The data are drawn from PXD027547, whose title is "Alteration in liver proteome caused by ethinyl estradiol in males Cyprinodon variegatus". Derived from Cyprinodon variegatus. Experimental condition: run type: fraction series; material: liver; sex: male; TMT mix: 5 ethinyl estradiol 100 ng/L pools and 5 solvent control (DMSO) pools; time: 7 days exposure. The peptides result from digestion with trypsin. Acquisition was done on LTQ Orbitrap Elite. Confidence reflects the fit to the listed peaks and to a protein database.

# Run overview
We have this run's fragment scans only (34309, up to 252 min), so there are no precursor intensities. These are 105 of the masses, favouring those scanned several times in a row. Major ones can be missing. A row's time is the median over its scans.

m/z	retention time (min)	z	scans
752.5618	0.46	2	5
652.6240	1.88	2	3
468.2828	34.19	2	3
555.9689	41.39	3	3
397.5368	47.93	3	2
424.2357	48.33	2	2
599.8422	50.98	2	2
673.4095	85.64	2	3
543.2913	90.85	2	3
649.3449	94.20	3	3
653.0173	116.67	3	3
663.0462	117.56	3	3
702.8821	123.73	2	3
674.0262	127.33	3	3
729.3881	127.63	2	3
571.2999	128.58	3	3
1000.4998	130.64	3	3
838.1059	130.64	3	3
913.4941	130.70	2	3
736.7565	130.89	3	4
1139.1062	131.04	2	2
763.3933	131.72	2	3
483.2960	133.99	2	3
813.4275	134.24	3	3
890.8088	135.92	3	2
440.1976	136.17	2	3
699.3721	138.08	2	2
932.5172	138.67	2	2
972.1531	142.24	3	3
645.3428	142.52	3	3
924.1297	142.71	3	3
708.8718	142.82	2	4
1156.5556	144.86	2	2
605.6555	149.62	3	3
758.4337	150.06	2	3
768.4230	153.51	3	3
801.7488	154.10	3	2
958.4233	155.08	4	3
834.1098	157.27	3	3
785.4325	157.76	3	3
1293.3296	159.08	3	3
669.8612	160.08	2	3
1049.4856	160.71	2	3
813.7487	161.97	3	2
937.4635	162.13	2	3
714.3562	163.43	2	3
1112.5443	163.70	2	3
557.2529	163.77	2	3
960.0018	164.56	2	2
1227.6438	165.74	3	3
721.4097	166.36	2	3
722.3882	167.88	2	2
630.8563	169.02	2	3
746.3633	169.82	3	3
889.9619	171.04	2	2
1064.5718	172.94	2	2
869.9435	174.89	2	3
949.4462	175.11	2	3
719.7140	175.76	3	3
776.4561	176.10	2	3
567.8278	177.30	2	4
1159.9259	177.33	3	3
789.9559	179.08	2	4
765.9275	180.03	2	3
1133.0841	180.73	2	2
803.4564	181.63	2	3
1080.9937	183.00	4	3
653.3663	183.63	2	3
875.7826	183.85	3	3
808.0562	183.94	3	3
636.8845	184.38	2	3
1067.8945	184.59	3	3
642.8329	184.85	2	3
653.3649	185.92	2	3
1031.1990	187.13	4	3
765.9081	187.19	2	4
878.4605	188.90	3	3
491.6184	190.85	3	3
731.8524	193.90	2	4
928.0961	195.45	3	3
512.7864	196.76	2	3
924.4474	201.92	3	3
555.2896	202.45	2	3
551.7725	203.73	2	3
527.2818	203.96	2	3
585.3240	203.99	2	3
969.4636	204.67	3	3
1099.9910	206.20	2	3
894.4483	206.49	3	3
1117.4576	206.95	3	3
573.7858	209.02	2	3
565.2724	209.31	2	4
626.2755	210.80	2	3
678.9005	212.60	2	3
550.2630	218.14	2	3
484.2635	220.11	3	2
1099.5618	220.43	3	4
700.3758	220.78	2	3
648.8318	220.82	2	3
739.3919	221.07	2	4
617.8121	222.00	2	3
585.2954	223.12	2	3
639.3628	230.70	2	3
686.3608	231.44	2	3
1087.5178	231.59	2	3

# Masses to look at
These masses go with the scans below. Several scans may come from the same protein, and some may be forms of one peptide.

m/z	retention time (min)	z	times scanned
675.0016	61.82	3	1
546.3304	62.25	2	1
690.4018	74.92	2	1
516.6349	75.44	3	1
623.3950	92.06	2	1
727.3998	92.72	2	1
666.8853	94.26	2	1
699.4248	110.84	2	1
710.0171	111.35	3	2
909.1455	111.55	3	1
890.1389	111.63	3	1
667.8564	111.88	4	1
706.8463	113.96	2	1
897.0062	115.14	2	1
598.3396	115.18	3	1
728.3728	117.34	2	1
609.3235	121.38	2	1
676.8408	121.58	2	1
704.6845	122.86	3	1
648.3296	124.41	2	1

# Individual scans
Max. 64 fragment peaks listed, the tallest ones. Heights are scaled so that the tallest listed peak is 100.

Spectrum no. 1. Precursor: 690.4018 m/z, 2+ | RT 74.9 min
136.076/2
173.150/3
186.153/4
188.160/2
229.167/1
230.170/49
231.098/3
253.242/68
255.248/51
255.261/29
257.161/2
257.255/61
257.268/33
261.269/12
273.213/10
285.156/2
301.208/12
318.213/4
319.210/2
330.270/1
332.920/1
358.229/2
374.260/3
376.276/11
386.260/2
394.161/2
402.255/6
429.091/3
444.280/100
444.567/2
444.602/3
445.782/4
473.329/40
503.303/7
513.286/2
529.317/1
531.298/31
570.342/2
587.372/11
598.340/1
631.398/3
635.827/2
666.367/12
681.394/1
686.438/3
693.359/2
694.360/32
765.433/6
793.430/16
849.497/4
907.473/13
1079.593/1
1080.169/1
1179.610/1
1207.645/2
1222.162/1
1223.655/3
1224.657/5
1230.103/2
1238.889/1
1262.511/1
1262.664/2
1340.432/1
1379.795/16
Peak identities:
376.276 y1 +K(tmt)
473.329 y2 +P
587.372 y3 +N
686.438 y4 +V
849.497 y5 +Y
1079.593 y7 +TE
301.208 b1 +(tmt)-A
402.255 b2 +T
531.298 b3 +E
694.360 b4 +Y
793.430 b5 +V
907.473 b6 +N
570.342 y3-NH3
513.286 b3-H2O
273.213 a1
374.260 a2
503.303 a3
666.367 a4
765.433 a5
681.394 prec-H2O 2+
1379.795 prec
394.161 internal-TEY
136.076 immonium Y
230.170 tag ion
ID: (tmt)-ATEYVNPK(tmt), 0.99
From: Alcohol dehydrogenase 1 (A0A3Q2D7Y6)

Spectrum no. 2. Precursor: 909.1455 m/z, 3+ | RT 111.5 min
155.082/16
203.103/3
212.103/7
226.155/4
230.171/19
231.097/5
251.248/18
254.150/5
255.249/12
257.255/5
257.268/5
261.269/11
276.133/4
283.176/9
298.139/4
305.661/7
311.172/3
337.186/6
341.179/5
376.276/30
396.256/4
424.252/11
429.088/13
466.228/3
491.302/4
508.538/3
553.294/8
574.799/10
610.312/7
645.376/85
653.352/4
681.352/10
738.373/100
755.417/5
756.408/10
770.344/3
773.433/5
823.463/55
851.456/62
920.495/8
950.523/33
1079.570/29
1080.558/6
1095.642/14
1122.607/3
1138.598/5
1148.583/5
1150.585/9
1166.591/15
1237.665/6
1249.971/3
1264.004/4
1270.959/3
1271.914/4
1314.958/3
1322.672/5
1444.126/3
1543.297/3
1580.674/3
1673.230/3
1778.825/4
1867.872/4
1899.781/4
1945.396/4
Peak identities:
376.276 y1 +K(tmt)
491.302 y2 +D
645.376 y4 +PG
773.433 y5 +Q
920.495 y6 +F
1150.585 y8 +TE
424.252 b2 +(tmt)-GH
553.294 b3 +E
610.312 b4 +G
305.661 b4 2+
681.352 b5 +A
341.179 b5 2+
738.373 b6 +G
851.456 b7 +I
950.523 b8 +V
1079.570 b9 +E
1166.591 b10 +S
1322.672 b12 +VG
755.417 y5-H2O
756.408 y5-NH3
1148.583 b10-H2O
574.799 b10-H2O 2+
1080.558 b20-H2O 2+
396.256 a2
653.352 a5
823.463 a7
1138.598 a10
155.082 internal-GP
203.103 internal-TE-CO
212.103 internal-GPG
231.097 internal-TE
254.150 internal-VGP
276.133 internal-FQ
311.172 internal-VGPG
230.171 tag ion
ID: (tmt)-GHEGAGIVESVGPGVTEFQPGDK(tmt), 0.99
From: Alcohol dehydrogenase 1 (A0A3Q2D7Y6)

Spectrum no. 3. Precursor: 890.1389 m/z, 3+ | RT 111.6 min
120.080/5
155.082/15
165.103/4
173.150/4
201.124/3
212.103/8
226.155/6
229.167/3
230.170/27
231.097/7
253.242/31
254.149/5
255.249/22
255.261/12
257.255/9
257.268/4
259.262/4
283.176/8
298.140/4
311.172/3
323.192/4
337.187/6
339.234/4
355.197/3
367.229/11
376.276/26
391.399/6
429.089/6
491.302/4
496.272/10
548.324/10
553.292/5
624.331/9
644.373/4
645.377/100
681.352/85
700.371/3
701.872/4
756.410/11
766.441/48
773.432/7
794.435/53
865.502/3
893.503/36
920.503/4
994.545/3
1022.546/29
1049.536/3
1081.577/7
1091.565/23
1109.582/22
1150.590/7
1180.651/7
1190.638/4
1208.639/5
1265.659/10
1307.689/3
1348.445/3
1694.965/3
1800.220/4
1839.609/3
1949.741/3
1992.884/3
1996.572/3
Relative to scan 2, the neutral mass is about 57.02 Da lighter. Recurring here: scan 2's y1, y2, y4, y5, y6 and y8. Shifted by that mass: that scan's b2 to 367.229 (b1 here), b3 to 496.272 (b2 here), b4 to 553.292 (b3 here), b5 to 624.331 (b4 here), b6 to 681.352 (b5 here).
Peak identities:
376.276 y1 +K(tmt)
491.302 y2 +D
548.324 y3 +G
645.377 y4 +P
323.192 y4 2+
773.432 y5 +Q
920.503 y6 +F
1150.590 y8 +TE
367.229 b1 +(tmt)-H
496.272 b2 +E
553.292 b3 +G
624.331 b4 +A
681.352 b5 +G
794.435 b6 +I
893.503 b7 +V
1022.546 b8 +E
1109.582 b9 +S
1208.639 b10 +V
1265.659 b11 +G
756.410 y5-NH3
1091.565 b9-H2O
1190.638 b10-H2O
339.234 a1
766.441 a6
994.545 a8
1081.577 a9
1180.651 a10
155.082 internal-GP
201.124 internal-VT
212.103 internal-GPG
231.097 internal-TE
254.149 internal-VGP
311.172 internal-VGPG
355.197 internal-PGVT
120.080 immonium F
230.170 tag ion
ID: (tmt)-HEGAGIVESVGPGVTEFQPGDK(tmt), 0.99
From: Alcohol dehydrogenase 1 (A0A3Q2D7Y6)

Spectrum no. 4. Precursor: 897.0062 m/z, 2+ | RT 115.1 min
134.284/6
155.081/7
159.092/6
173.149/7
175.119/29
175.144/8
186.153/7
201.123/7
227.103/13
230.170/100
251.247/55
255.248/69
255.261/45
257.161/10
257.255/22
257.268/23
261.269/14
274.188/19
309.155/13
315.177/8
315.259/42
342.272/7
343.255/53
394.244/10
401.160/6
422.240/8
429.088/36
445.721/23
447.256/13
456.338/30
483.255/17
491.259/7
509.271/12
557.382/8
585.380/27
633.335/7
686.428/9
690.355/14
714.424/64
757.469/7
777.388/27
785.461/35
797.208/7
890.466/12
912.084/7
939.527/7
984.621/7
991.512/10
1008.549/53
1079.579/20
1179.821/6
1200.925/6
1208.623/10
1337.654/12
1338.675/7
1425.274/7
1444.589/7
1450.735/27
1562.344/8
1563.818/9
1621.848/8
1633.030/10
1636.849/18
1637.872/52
Peak identities:
175.119 y1 +R
274.188 y2 +V
1008.549 y10
1079.579 y11 +A
1208.623 y12 +E
343.255 b1 +(tmt)-I
456.338 b2 +I
585.380 b3 +E
714.424 b4 +E
785.461 b5 +A
939.527 b7 +PG
257.161 y2-NH3
483.255 y4-NH3
991.512 y10-NH3
315.259 a1
557.382 a3
686.428 a4
757.469 a5
309.155 internal-PGPG
422.240 internal-PGPGI
509.271 internal-PGPGIS
230.170 tag ion
ID: (tmt)-IIEEAPGPGISPEVR, 0.99
From: Methylcrotonoyl-CoA carboxylase subunit alpha, mitochondrial (A0A3Q2GJS0)

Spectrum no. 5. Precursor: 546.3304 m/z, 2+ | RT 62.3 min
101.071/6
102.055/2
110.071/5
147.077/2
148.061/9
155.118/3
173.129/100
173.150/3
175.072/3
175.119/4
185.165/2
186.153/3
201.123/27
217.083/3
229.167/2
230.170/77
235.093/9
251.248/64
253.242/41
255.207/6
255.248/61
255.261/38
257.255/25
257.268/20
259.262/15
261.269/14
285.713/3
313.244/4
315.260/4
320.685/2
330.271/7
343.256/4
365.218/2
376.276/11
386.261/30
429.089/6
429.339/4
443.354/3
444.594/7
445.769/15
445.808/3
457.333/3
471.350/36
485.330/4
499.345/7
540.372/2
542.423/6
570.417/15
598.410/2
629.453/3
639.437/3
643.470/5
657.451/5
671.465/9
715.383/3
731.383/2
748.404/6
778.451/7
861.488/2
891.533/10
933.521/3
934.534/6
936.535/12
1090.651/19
Peak identities:
148.061 y1 +E
235.093 y2 +S
778.451 y5 +K(tmt)VS
891.533 y6 +L
201.123 b2 +TV
671.465 b4 +LK(tmt)
217.083 y2-H2O
173.129 a2
643.470 a4
570.417 internal-VLK(tmt)
657.451 internal-LK(tmt)VS
102.055 immonium E
230.170 tag ion
ID: TVLK(tmt)VSSE, 0.55
From: Alcohol dehydrogenase 1 (A0A3Q2D7Y6), if the peptide is right

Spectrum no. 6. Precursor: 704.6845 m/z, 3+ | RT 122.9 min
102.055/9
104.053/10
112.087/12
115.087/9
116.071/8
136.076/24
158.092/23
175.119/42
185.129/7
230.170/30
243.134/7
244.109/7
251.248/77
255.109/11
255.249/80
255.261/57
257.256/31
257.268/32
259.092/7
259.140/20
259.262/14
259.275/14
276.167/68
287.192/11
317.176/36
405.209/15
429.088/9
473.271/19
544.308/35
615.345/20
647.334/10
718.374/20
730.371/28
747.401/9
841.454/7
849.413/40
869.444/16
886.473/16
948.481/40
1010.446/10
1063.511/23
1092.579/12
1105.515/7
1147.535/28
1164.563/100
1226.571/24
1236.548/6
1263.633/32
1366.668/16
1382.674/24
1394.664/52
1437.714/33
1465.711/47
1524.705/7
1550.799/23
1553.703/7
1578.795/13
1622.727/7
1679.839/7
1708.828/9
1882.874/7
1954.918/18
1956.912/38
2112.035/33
Peak identities:
175.119 y1 +R
276.167 y2 +T
405.209 y3 +E
647.334 y5 +LE
718.374 y6 +A
849.413 y7 +M
948.481 y8 +V
1063.511 y9 +D
1226.571 y10 +Y
1382.674 y11 +R
287.192 b1 +(tmt)-G
473.271 b2 +W
544.308 b3 +A
615.345 b4 +A
730.371 b5 +D
886.473 b6 +R
1164.563 b8 +YD
1263.633 b9 +V
1394.664 b10 +M
1465.711 b11 +A
1578.795 b12 +L
158.092 y1-NH3
259.140 y2-NH3
869.444 b6-NH3
1147.535 b8-NH3
1437.714 a11
1550.799 a12
2112.035 prec
185.129 internal-AL
243.134 internal-LE
259.092 internal-EE
102.055 immonium E
104.053 immonium M
112.087 immonium R-NH3
136.076 immonium Y
230.170 tag ion
ID: (tmt)-GWAADRYDVMALEETR, 0.99
From: Alcohol dehydrogenase 1 (A0A3Q2D7Y6)

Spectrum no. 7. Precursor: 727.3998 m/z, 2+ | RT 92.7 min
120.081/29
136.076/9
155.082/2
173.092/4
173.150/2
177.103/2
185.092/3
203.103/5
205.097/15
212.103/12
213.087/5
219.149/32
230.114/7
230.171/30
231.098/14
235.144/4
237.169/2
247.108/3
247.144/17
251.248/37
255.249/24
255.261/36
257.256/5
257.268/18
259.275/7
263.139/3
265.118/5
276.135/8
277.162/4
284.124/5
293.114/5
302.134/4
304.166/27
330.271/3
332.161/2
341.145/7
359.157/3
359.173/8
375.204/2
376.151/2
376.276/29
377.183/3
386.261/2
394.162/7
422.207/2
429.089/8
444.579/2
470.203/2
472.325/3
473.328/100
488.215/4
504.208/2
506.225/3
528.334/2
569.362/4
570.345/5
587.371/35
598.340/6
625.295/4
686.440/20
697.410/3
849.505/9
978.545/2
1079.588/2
Compared with scan 1, this peptide measures about 74.00 Da heavier. The peaks in common include that scan's y1, y2, y3, y4, y5 and y7. Moved by the same mass: scan 1's b1 to 375.204 (b4 here).
Peak identities:
376.276 y1 +K(tmt)
473.328 y2 +P
587.371 y3 +N
686.440 y4 +V
849.505 y5 +Y
978.545 y6 +E
1079.588 y7 +T
247.144 b2 +VF
304.166 b3 +G
375.204 b4 +A
569.362 y3-H2O
570.345 y3-NH3
219.149 a2
155.082 internal-AT-H2O
173.092 internal-AT
177.103 internal-FG-CO
203.103 internal-TE-CO
205.097 internal-FG
212.103 internal-NP
213.087 internal-TE-H2O
230.114 internal-GAT
231.098 internal-TE
235.144 internal-YV-CO
263.139 internal-YV
265.118 internal-EY-CO
276.135 internal-FGA
284.124 internal-ATE-H2O
293.114 internal-EY
302.134 internal-ATE
359.157 internal-GATE
376.151 internal-TEY-H2O
377.183 internal-YVN
394.162 internal-TEY
506.225 internal-EYVN
120.081 immonium F
136.076 immonium Y
230.171 tag ion
ID: VFGATEYVNPK(tmt), 0.99
From: Alcohol dehydrogenase 1 (A0A3Q2D7Y6)

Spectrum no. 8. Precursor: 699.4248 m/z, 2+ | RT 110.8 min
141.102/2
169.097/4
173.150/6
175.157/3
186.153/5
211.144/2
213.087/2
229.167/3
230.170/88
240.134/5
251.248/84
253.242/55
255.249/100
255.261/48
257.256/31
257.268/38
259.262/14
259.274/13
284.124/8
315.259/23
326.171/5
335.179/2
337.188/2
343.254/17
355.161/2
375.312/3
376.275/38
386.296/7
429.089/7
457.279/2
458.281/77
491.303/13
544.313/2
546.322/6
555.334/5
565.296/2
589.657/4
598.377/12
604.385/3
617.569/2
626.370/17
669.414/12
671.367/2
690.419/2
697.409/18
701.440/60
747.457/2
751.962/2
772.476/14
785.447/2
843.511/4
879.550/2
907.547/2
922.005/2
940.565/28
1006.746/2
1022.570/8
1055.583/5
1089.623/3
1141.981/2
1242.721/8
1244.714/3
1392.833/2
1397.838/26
Peak identities:
376.275 y1 +K(tmt)
491.303 y2 +D
604.385 y3 +L
701.440 y4 +P
772.476 y5 +A
843.511 y6 +A
940.565 y7 +P
1055.583 y8 +D
343.254 b1 +(tmt)-I
458.281 b2 +D
555.334 b3 +P
626.370 b4 +A
697.409 b5 +A
907.547 b7 +PL
1022.570 b8 +D
315.259 a1
598.377 a4
669.414 a5
879.550 a7
690.419 prec-H2O 2+
1397.838 prec
240.134 internal-PAA
284.124 internal-DPA
326.171 internal-PLD
337.188 internal-PAAP
355.161 internal-DPAA
565.296 internal-PAAPLD
230.170 tag ion
ID: (tmt)-IDPAAPLDK(tmt), 0.99
From: Alcohol dehydrogenase 1 (A0A3Q2D7Y6)

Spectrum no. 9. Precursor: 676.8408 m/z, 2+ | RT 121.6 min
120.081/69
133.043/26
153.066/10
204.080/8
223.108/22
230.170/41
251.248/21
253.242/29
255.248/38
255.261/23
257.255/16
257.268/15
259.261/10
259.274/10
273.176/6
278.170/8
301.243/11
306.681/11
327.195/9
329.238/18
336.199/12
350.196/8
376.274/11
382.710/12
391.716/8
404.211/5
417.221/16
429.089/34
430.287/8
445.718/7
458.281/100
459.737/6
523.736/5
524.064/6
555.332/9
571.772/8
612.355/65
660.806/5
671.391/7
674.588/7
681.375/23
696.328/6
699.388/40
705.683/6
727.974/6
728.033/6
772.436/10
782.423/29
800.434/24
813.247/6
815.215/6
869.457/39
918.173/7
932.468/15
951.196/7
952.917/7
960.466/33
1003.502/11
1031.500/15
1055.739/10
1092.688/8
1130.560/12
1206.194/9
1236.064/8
Peak identities:
223.108 y2 +FG
329.238 b1 +(tmt)-V
458.281 b2 +E
555.332 b3 +P
612.355 b4 +G
699.388 b5 +S
800.434 b6 +T
960.466 b7 +C(cam)
1031.500 b8 +A
681.375 b5-H2O
782.423 b6-H2O
301.243 a1
430.287 a2
671.391 a5
772.436 a6
932.468 a7
1003.502 a8
120.081 immonium F
133.043 immonium C(cam)
230.170 tag ion
ID: (tmt)-VEPGSTC(cam)AVFG, 0.99
From: Alcohol dehydrogenase 1 (A0A3Q2D7Y6)

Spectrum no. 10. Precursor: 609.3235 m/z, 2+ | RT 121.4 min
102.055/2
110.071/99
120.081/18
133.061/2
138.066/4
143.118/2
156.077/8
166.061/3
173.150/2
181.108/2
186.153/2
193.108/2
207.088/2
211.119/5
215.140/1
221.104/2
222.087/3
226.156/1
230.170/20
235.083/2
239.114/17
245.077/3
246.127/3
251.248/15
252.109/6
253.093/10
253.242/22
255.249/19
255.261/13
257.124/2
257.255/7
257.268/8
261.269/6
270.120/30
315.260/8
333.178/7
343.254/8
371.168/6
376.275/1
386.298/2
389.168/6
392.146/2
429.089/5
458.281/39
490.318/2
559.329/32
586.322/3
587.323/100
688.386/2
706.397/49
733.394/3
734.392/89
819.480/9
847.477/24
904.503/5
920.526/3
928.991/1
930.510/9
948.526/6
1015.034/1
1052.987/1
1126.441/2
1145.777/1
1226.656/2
Peak identities:
133.061 y1 +N
270.120 y2 +H
371.168 y3 +T
343.254 b1 +(tmt)-L
458.281 b2 +D
587.323 b3 +E
734.392 b4 +F
847.477 b5 +I
948.526 b6 +T
252.109 y2-H2O
253.093 y2-NH3
930.510 b6-H2O
315.260 a1
559.329 a3
706.397 a4
819.480 a5
920.526 a6
211.119 internal-TH-CO
215.140 internal-IT
221.104 internal-TH-H2O
239.114 internal-TH
245.077 internal-DE
392.146 internal-DEF
102.055 immonium E
110.071 immonium H
120.081 immonium F
230.170 tag ion
ID: (tmt)-LDEFITHN, 0.99
From: Alcohol dehydrogenase 1 (A0A3Q2D7Y6)

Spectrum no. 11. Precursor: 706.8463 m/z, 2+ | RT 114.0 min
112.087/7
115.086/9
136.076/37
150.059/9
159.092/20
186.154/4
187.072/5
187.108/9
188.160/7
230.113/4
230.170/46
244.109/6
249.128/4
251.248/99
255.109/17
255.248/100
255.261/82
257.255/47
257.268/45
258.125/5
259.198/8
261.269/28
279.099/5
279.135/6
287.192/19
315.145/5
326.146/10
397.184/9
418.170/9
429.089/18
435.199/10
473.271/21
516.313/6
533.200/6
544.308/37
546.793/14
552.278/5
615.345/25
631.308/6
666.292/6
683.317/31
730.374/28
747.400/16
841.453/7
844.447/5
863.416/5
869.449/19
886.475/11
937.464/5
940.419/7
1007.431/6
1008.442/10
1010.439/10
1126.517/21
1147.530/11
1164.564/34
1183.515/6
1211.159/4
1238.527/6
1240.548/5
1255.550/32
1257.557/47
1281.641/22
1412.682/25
Against scan 6, the neutral mass is about 699.35 Da lighter. Shared peaks include scan 6's b1, b2, b3, b4, b5, b6 and b8. Moved by the same mass: scan 6's y7 to 150.059 (y1 here), y8 to 249.128 (y2 here), y11 to 683.317 (y5 here).
Peak identities:
150.059 y1 +M
249.128 y2 +V
683.317 y5 +RYD
435.199 y7 2+ +AD
940.419 y8 +A
287.192 b1 +(tmt)-G
473.271 b2 +W
544.308 b3 +A
615.345 b4 +A
730.374 b5 +D
886.475 b6 +R
1164.564 b8 +YD
666.292 y5-NH3
869.449 b6-NH3
1147.530 b8-NH3
259.198 a1
516.313 a3
1412.682 prec
112.087 immonium R-NH3
136.076 immonium Y
159.092 immonium W
230.170 tag ion
ID: (tmt)-GWAADRYDVM, 0.99
From: Alcohol dehydrogenase 1 (A0A3Q2D7Y6)

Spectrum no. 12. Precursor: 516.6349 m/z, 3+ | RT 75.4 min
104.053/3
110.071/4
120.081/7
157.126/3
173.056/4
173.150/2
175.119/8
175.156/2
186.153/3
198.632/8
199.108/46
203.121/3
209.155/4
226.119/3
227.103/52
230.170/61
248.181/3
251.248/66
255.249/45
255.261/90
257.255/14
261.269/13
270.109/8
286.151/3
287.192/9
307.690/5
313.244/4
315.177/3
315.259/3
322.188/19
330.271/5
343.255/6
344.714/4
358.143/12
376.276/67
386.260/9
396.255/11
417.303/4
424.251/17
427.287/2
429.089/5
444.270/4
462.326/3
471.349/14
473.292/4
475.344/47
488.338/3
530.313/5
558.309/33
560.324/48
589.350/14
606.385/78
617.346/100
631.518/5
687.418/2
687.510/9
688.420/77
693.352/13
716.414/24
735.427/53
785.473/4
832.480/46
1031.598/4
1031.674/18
Peak identities:
376.276 y1 +K(tmt)
475.344 y2 +V
606.385 y3 +M
735.427 y4 +E
832.480 y5 +P
560.324 b3 +SK(tmt)D
617.346 b4 +G
716.414 b5 +V
427.287 b2-H2O
417.303 a2
589.350 a4
688.420 a5
358.143 internal-PEM
530.313 internal-K(tmt)DG
104.053 immonium M
230.170 tag ion
ID: SK(tmt)DGVPEMVK(tmt), 0.99
From: Alcohol dehydrogenase 1 (A0A3Q2D7Y6)

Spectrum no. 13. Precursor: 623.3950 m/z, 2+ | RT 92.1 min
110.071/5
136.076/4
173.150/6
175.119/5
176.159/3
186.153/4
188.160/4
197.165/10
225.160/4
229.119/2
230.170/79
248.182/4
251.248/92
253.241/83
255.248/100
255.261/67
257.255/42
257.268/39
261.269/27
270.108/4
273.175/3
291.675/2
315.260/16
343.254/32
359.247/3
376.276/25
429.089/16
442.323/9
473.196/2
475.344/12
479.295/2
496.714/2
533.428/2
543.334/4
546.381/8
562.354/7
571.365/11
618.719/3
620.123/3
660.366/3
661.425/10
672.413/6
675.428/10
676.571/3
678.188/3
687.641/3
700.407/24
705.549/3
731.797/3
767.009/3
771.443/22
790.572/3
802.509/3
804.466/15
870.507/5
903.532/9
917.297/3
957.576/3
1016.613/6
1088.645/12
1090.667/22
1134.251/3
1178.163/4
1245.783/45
Peak identities:
376.276 y1 +K(tmt)
475.344 y2 +V
546.381 y3 +A
675.428 y4 +E
804.466 y5 +E
903.532 y6 +V
343.254 b1 +(tmt)-L
442.323 b2 +V
571.365 b3 +E
700.407 b4 +E
771.443 b5 +A
870.507 b6 +V
359.247 y1-NH3
315.260 a1
672.413 a4
1245.783 prec
230.170 tag ion
ID: (tmt)-LVEEAVK(tmt), 0.90
From: heme oxygenase (biliverdin-producing) (A0A3Q2CSN4)

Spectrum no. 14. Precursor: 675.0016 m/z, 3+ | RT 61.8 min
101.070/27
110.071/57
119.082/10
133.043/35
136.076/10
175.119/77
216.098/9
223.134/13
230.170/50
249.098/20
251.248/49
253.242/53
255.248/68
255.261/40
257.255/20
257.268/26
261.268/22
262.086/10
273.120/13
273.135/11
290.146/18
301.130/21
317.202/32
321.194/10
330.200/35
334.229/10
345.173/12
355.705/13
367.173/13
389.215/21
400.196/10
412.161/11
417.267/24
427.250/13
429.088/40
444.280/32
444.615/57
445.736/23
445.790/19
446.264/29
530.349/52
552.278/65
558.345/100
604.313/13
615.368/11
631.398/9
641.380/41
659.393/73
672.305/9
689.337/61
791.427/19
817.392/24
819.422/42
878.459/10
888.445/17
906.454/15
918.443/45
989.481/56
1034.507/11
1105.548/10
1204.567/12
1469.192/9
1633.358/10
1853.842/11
Peak identities:
175.119 y1 +R
290.146 y2 +D
389.215 y3 +V
552.278 y4 +Y
689.337 y5 +H
345.173 y5 2+
817.392 y6 +Q
918.443 y7 +T
989.481 y8 +A
1204.567 y10 +SQ
317.202 b1 +(tmt)-S
558.345 b3 +QI
659.393 b4 +T
819.422 b5 +C(cam)
906.454 b6 +S
1034.507 b7 +Q
1105.548 b8 +A
273.120 y2-NH3
672.305 y5-NH3
400.196 y6-H2O 2+
427.250 b2-H2O
641.380 b4-H2O
888.445 b6-H2O
417.267 a2
530.349 a3
631.398 a4
791.427 a5
878.459 a6
216.098 internal-SQ
262.086 internal-TC(cam)
273.135 internal-HY-CO
301.130 internal-HY
367.173 internal-TQH
101.070 immonium Q
110.071 immonium H
133.043 immonium C(cam)
136.076 immonium Y
230.170 tag ion
ID: (tmt)-SQITC(cam)SQATQHYVDR, 0.99
From: heme oxygenase (biliverdin-producing) (A0A3Q2CSN4)

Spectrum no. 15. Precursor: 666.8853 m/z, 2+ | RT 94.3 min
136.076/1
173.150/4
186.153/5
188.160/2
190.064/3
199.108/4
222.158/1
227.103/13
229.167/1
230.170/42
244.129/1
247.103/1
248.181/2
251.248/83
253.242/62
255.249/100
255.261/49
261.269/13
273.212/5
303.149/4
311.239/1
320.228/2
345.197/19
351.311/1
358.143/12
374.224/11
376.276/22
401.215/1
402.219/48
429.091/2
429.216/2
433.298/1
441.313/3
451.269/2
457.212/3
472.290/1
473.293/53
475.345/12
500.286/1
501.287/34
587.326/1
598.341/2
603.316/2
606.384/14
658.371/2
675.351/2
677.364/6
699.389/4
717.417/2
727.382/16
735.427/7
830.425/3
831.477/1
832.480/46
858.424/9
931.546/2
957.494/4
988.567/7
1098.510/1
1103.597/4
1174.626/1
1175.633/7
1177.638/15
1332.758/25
Compared with scan 12, this peptide measures about 215.13 Da lighter. Recurring here: scan 12's y1, y2, y3, y4 and y5. Shifted by that mass: that scan's b3 to 345.197 (b1 here), b4 to 402.219 (b2 here), b5 to 501.287 (b3 here).
Peak identities:
376.276 y1 +K(tmt)
475.345 y2 +V
606.384 y3 +M
735.427 y4 +E
832.480 y5 +P
931.546 y6 +V
988.567 y7 +G
345.197 b1 +(tmt)-D
402.219 b2 +G
501.287 b3 +V
598.341 b4 +P
727.382 b5 +E
858.424 b6 +M
957.494 b7 +V
717.417 y4-H2O
374.224 a2
473.293 a3
699.389 a5
830.425 a6
658.371 prec-NH3 2+
1332.758 prec
358.143 internal-PEM
457.212 internal-VPEM
230.170 tag ion
ID: (tmt)-DGVPEMVK(tmt), 0.99
From: Alcohol dehydrogenase 1 (A0A3Q2D7Y6)

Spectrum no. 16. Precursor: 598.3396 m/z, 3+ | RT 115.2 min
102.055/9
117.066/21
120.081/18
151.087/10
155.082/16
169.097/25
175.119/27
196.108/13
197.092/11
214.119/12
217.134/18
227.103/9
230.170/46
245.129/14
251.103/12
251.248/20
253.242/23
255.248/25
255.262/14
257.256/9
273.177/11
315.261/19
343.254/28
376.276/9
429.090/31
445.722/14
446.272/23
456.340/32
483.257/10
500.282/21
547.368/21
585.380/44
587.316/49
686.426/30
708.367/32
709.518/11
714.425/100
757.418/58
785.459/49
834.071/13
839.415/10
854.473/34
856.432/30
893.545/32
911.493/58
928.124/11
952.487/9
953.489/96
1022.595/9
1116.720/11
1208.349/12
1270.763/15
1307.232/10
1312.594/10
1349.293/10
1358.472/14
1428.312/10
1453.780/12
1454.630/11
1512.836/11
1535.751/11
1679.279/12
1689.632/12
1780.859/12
The same neutral mass as scan 4, in a different charge state and at about the same time. The peaks in common include scan 4's b1, b2, b3, b4, b5 and y1.
Peak identities:
175.119 y1 +R
500.282 y4 +PEV
587.316 y5 +S
757.418 y7 +GI
854.473 y8 +P
911.493 y9 +G
343.254 b1 +(tmt)-I
456.340 b2 +I
585.380 b3 +E
714.425 b4 +E
785.459 b5 +A
483.257 y4-NH3
315.261 a1
686.426 a4
102.055 immonium E
230.170 tag ion
ID: (tmt)-IIEEAPGPGISPEVR, 0.99
From: Methylcrotonoyl-CoA carboxylase subunit alpha, mitochondrial (A0A3Q2GJS0)

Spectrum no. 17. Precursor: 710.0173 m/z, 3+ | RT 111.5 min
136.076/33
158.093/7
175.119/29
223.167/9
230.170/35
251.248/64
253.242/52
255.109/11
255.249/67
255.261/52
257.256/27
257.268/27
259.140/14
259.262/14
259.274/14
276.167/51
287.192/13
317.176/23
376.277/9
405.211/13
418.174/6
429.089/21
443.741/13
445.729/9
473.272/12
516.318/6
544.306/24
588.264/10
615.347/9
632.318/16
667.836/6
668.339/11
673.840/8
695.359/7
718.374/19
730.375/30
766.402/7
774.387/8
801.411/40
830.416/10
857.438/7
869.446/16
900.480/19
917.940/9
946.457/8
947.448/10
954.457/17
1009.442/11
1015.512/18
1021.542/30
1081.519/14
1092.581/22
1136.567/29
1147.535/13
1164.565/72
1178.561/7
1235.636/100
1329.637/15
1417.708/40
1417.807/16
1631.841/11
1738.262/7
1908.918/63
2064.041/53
Against scan 6, this peptide measures about 16.00 Da heavier. Shared peaks include scan 6's b3, b4, b5, b8, y1, y2, y3 and y6.
Peak identities:
175.119 y1 +R
276.167 y2 +T
405.211 y3 +E
718.374 y6 +ALE
287.192 b1 +(tmt)-G
473.272 b2 +W
544.306 b3 +A
615.347 b4 +A
730.375 b5 +D
443.741 b6 2+ +R
1164.565 b8 +YD
632.318 b9 2+ +V
158.093 y1-NH3
259.140 y2-NH3
801.411 y7-CH4SO
900.480 y8-CH4SO
947.448 y8-NH3
1015.512 y9-CH4SO
869.446 b6-NH3
1147.535 b8-NH3
1417.708 b11-CH4SO
917.940 b14-H2O 2+
516.318 a3
1136.567 a8
136.076 immonium Y
230.170 tag ion
ID: (tmt)-GWAADRYDVM(ox)ALEETR, 0.99
From: Alcohol dehydrogenase 1 (A0A3Q2D7Y6)

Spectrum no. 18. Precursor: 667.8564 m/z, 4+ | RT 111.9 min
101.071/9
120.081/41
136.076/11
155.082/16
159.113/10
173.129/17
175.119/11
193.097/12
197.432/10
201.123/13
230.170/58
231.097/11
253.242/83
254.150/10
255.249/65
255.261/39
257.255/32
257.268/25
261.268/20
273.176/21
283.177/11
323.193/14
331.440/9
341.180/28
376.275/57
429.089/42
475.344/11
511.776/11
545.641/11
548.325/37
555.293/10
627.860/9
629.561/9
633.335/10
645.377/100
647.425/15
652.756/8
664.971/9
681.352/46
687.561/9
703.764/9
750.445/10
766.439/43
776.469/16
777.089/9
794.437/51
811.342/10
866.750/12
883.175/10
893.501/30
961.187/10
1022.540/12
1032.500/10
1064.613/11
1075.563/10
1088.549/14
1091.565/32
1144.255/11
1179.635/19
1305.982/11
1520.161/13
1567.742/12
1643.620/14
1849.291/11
The same neutral mass as scan 3, at another charge and at about the same time. Shared peaks include scan 3's b5, b6, b7, b8, y1, y3, y4 and y4 2+.
Peak identities:
376.275 y1 +K(tmt)
548.325 y3 +GD
645.377 y4 +P
323.193 y4 2+
681.352 b5
341.180 b5 2+
794.437 b6 +I
893.501 b7 +V
1022.540 b8 +E
511.776 b8 2+
555.293 b9 2+ +S
633.335 b11 2+ +VG
1091.565 b9-H2O
766.439 a6
254.150 internal-VGP
101.071 immonium Q
120.081 immonium F
230.170 tag ion
ID: (tmt)-HEGAGIVESVGPGVTEFQPGDK(tmt), 0.90
From: Alcohol dehydrogenase 1 (A0A3Q2D7Y6)

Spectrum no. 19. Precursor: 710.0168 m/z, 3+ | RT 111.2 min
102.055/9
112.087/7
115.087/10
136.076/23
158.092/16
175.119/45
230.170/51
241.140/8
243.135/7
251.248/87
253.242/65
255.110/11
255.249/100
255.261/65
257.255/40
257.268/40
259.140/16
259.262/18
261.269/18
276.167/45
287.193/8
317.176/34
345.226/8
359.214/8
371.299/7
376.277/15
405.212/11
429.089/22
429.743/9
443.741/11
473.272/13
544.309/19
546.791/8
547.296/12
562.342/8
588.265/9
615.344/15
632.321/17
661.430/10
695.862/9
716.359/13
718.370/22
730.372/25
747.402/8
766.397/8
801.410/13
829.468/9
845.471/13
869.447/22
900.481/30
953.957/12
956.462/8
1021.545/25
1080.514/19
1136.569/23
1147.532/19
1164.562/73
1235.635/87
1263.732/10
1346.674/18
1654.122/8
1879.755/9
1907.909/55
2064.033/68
The same precursor as scan 17 and at about the same time. Recurring here: scan 17's b5, b6 2+, b8, b9 2+, y1, y2, y3 and y6.
Peak identities:
175.119 y1 +R
276.167 y2 +T
405.212 y3 +E
718.370 y6 +ALE
287.193 b1 +(tmt)-G
473.272 b2 +W
544.309 b3 +A
615.344 b4 +A
730.372 b5 +D
443.741 b6 2+ +R
1164.562 b8 +YD
632.321 b9 2+ +V
158.092 y1-NH3
259.140 y2-NH3
801.410 y7-CH4SO
900.481 y8-CH4SO
869.447 b6-NH3
1147.532 b8-NH3
1346.674 b10-CH4SO
1136.569 a8
102.055 immonium E
112.087 immonium R-NH3
136.076 immonium Y
230.170 tag ion
ID: (tmt)-GWAADRYDVM(ox)ALEETR, 0.99
From: Alcohol dehydrogenase 1 (A0A3Q2D7Y6)

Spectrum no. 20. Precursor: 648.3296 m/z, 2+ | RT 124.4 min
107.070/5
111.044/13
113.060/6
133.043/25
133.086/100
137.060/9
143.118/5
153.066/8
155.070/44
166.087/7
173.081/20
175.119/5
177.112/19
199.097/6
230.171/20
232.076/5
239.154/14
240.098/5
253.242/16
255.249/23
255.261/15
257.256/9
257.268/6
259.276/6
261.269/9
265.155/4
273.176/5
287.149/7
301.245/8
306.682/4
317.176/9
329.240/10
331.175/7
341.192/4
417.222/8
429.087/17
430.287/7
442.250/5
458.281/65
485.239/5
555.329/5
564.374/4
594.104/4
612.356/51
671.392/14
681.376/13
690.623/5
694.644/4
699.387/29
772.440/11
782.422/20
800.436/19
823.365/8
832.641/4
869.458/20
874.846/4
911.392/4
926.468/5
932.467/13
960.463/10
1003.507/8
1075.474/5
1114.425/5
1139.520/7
Compared with scan 9, the neutral mass is about 57.02 Da lighter. Shared peaks include scan 9's b1, b2, b3, b4, b5, b6 and b7. Moved by the same mass: scan 9's y2 to 166.087 (y1 here).
Peak identities:
166.087 y1 +F
265.155 y2 +V
329.240 b1 +(tmt)-V
458.281 b2 +E
555.329 b3 +P
612.356 b4 +G
699.387 b5 +S
800.436 b6 +T
960.463 b7 +C(cam)
681.376 b5-H2O
782.422 b6-H2O
301.245 a1
430.287 a2
671.392 a5
772.440 a6
932.467 a7
133.043 immonium C(cam)
230.171 tag ion
ID: (tmt)-VEPGSTC(cam)AVF, 0.99
From: Alcohol dehydrogenase 1 (A0A3Q2D7Y6)

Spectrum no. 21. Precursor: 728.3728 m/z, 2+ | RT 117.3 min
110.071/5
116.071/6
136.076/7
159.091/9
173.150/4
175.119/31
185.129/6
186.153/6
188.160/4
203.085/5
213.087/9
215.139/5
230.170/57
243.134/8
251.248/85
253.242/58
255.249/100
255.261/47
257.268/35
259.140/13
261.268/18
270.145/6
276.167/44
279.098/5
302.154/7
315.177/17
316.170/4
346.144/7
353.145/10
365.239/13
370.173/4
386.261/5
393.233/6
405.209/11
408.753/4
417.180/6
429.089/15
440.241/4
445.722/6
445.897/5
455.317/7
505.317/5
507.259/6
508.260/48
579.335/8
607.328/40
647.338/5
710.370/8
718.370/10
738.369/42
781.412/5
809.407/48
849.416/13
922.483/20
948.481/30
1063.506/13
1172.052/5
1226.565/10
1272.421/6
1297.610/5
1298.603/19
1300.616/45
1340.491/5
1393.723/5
Compared with scan 6, the neutral mass is about 656.30 Da lighter. Shared peaks include scan 6's y1, y2, y3, y5, y6, y7, y8 and y9. Shifted by that mass: scan 6's b8 to 508.260 (b2 here), b9 to 607.328 (b3 here), b10 to 738.369 (b4 here), b11 to 809.407 (b5 here), b12 to 922.483 (b6 here).
Peak identities:
175.119 y1 +R
276.167 y2 +T
405.209 y3 +E
647.338 y5 +LE
718.370 y6 +A
849.416 y7 +M
948.481 y8 +V
1063.506 y9 +D
393.233 b1 +(tmt)-Y
508.260 b2 +D
607.328 b3 +V
738.369 b4 +M
809.407 b5 +A
922.483 b6 +L
259.140 y2-NH3
365.239 a1
579.335 a3
710.370 a4
781.412 a5
302.154 internal-VMA
316.170 internal-MAL
346.144 internal-DVM
417.180 internal-DVMA
136.076 immonium Y
230.170 tag ion
ID: (tmt)-YDVMALEETR, 0.99
From: Alcohol dehydrogenase 1 (A0A3Q2D7Y6)

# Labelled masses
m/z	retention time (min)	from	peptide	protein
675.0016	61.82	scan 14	(tmt)-SQITC(cam)SQATQHYVDR	heme oxygenase (biliverdin-producing) (A0A3Q2CSN4)
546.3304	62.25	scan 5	TVLK(tmt)VSSE (uncertain)	Alcohol dehydrogenase 1 (A0A3Q2D7Y6), if the peptide is right
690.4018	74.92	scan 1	(tmt)-ATEYVNPK(tmt)	Alcohol dehydrogenase 1 (A0A3Q2D7Y6)
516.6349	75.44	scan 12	SK(tmt)DGVPEMVK(tmt)	Alcohol dehydrogenase 1 (A0A3Q2D7Y6)
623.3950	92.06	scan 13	(tmt)-LVEEAVK(tmt)	heme oxygenase (biliverdin-producing) (A0A3Q2CSN4)
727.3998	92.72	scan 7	VFGATEYVNPK(tmt)	Alcohol dehydrogenase 1 (A0A3Q2D7Y6)
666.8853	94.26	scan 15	(tmt)-DGVPEMVK(tmt)	Alcohol dehydrogenase 1 (A0A3Q2D7Y6)
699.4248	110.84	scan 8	(tmt)-IDPAAPLDK(tmt)	Alcohol dehydrogenase 1 (A0A3Q2D7Y6)
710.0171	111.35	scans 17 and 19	(tmt)-GWAADRYDVM(ox)ALEETR	Alcohol dehydrogenase 1 (A0A3Q2D7Y6)
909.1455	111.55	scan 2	(tmt)-GHEGAGIVESVGPGVTEFQPGDK(tmt)	Alcohol dehydrogenase 1 (A0A3Q2D7Y6)
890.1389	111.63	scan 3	(tmt)-HEGAGIVESVGPGVTEFQPGDK(tmt)	Alcohol dehydrogenase 1 (A0A3Q2D7Y6)
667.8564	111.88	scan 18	(tmt)-HEGAGIVESVGPGVTEFQPGDK(tmt)	Alcohol dehydrogenase 1 (A0A3Q2D7Y6)
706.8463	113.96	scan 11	(tmt)-GWAADRYDVM	Alcohol dehydrogenase 1 (A0A3Q2D7Y6)
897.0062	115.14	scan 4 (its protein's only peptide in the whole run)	(tmt)-IIEEAPGPGISPEVR	Methylcrotonoyl-CoA carboxylase subunit alpha, mitochondrial (A0A3Q2GJS0) (rests on one peptide)
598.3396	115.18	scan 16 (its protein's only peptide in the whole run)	(tmt)-IIEEAPGPGISPEVR	Methylcrotonoyl-CoA carboxylase subunit alpha, mitochondrial (A0A3Q2GJS0) (rests on one peptide)
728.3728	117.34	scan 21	(tmt)-YDVMALEETR	Alcohol dehydrogenase 1 (A0A3Q2D7Y6)
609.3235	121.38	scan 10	(tmt)-LDEFITHN	Alcohol dehydrogenase 1 (A0A3Q2D7Y6)
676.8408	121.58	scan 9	(tmt)-VEPGSTC(cam)AVFG	Alcohol dehydrogenase 1 (A0A3Q2D7Y6)
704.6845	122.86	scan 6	(tmt)-GWAADRYDVMALEETR	Alcohol dehydrogenase 1 (A0A3Q2D7Y6)
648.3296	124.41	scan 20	(tmt)-VEPGSTC(cam)AVF	Alcohol dehydrogenase 1 (A0A3Q2D7Y6)

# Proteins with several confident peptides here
- Scans 1, 2, 3, 6, 7, 8, 9, 10, 11, 12, 15, 17, 18, 19, 20 and 21: 13 peptides of Alcohol dehydrogenase 1 (A0A3Q2D7Y6). These scans cover residues 68-90, 116-131, 162-170, 191-201, 236-246, 325-334 and 343-350 of its 378 residues. Scan 5 may belong here too.
- Scans 13 and 14: 2 peptides of heme oxygenase (biliverdin-producing) (A0A3Q2CSN4). These scans cover residues 120-134 and 216-222 of its 312 residues.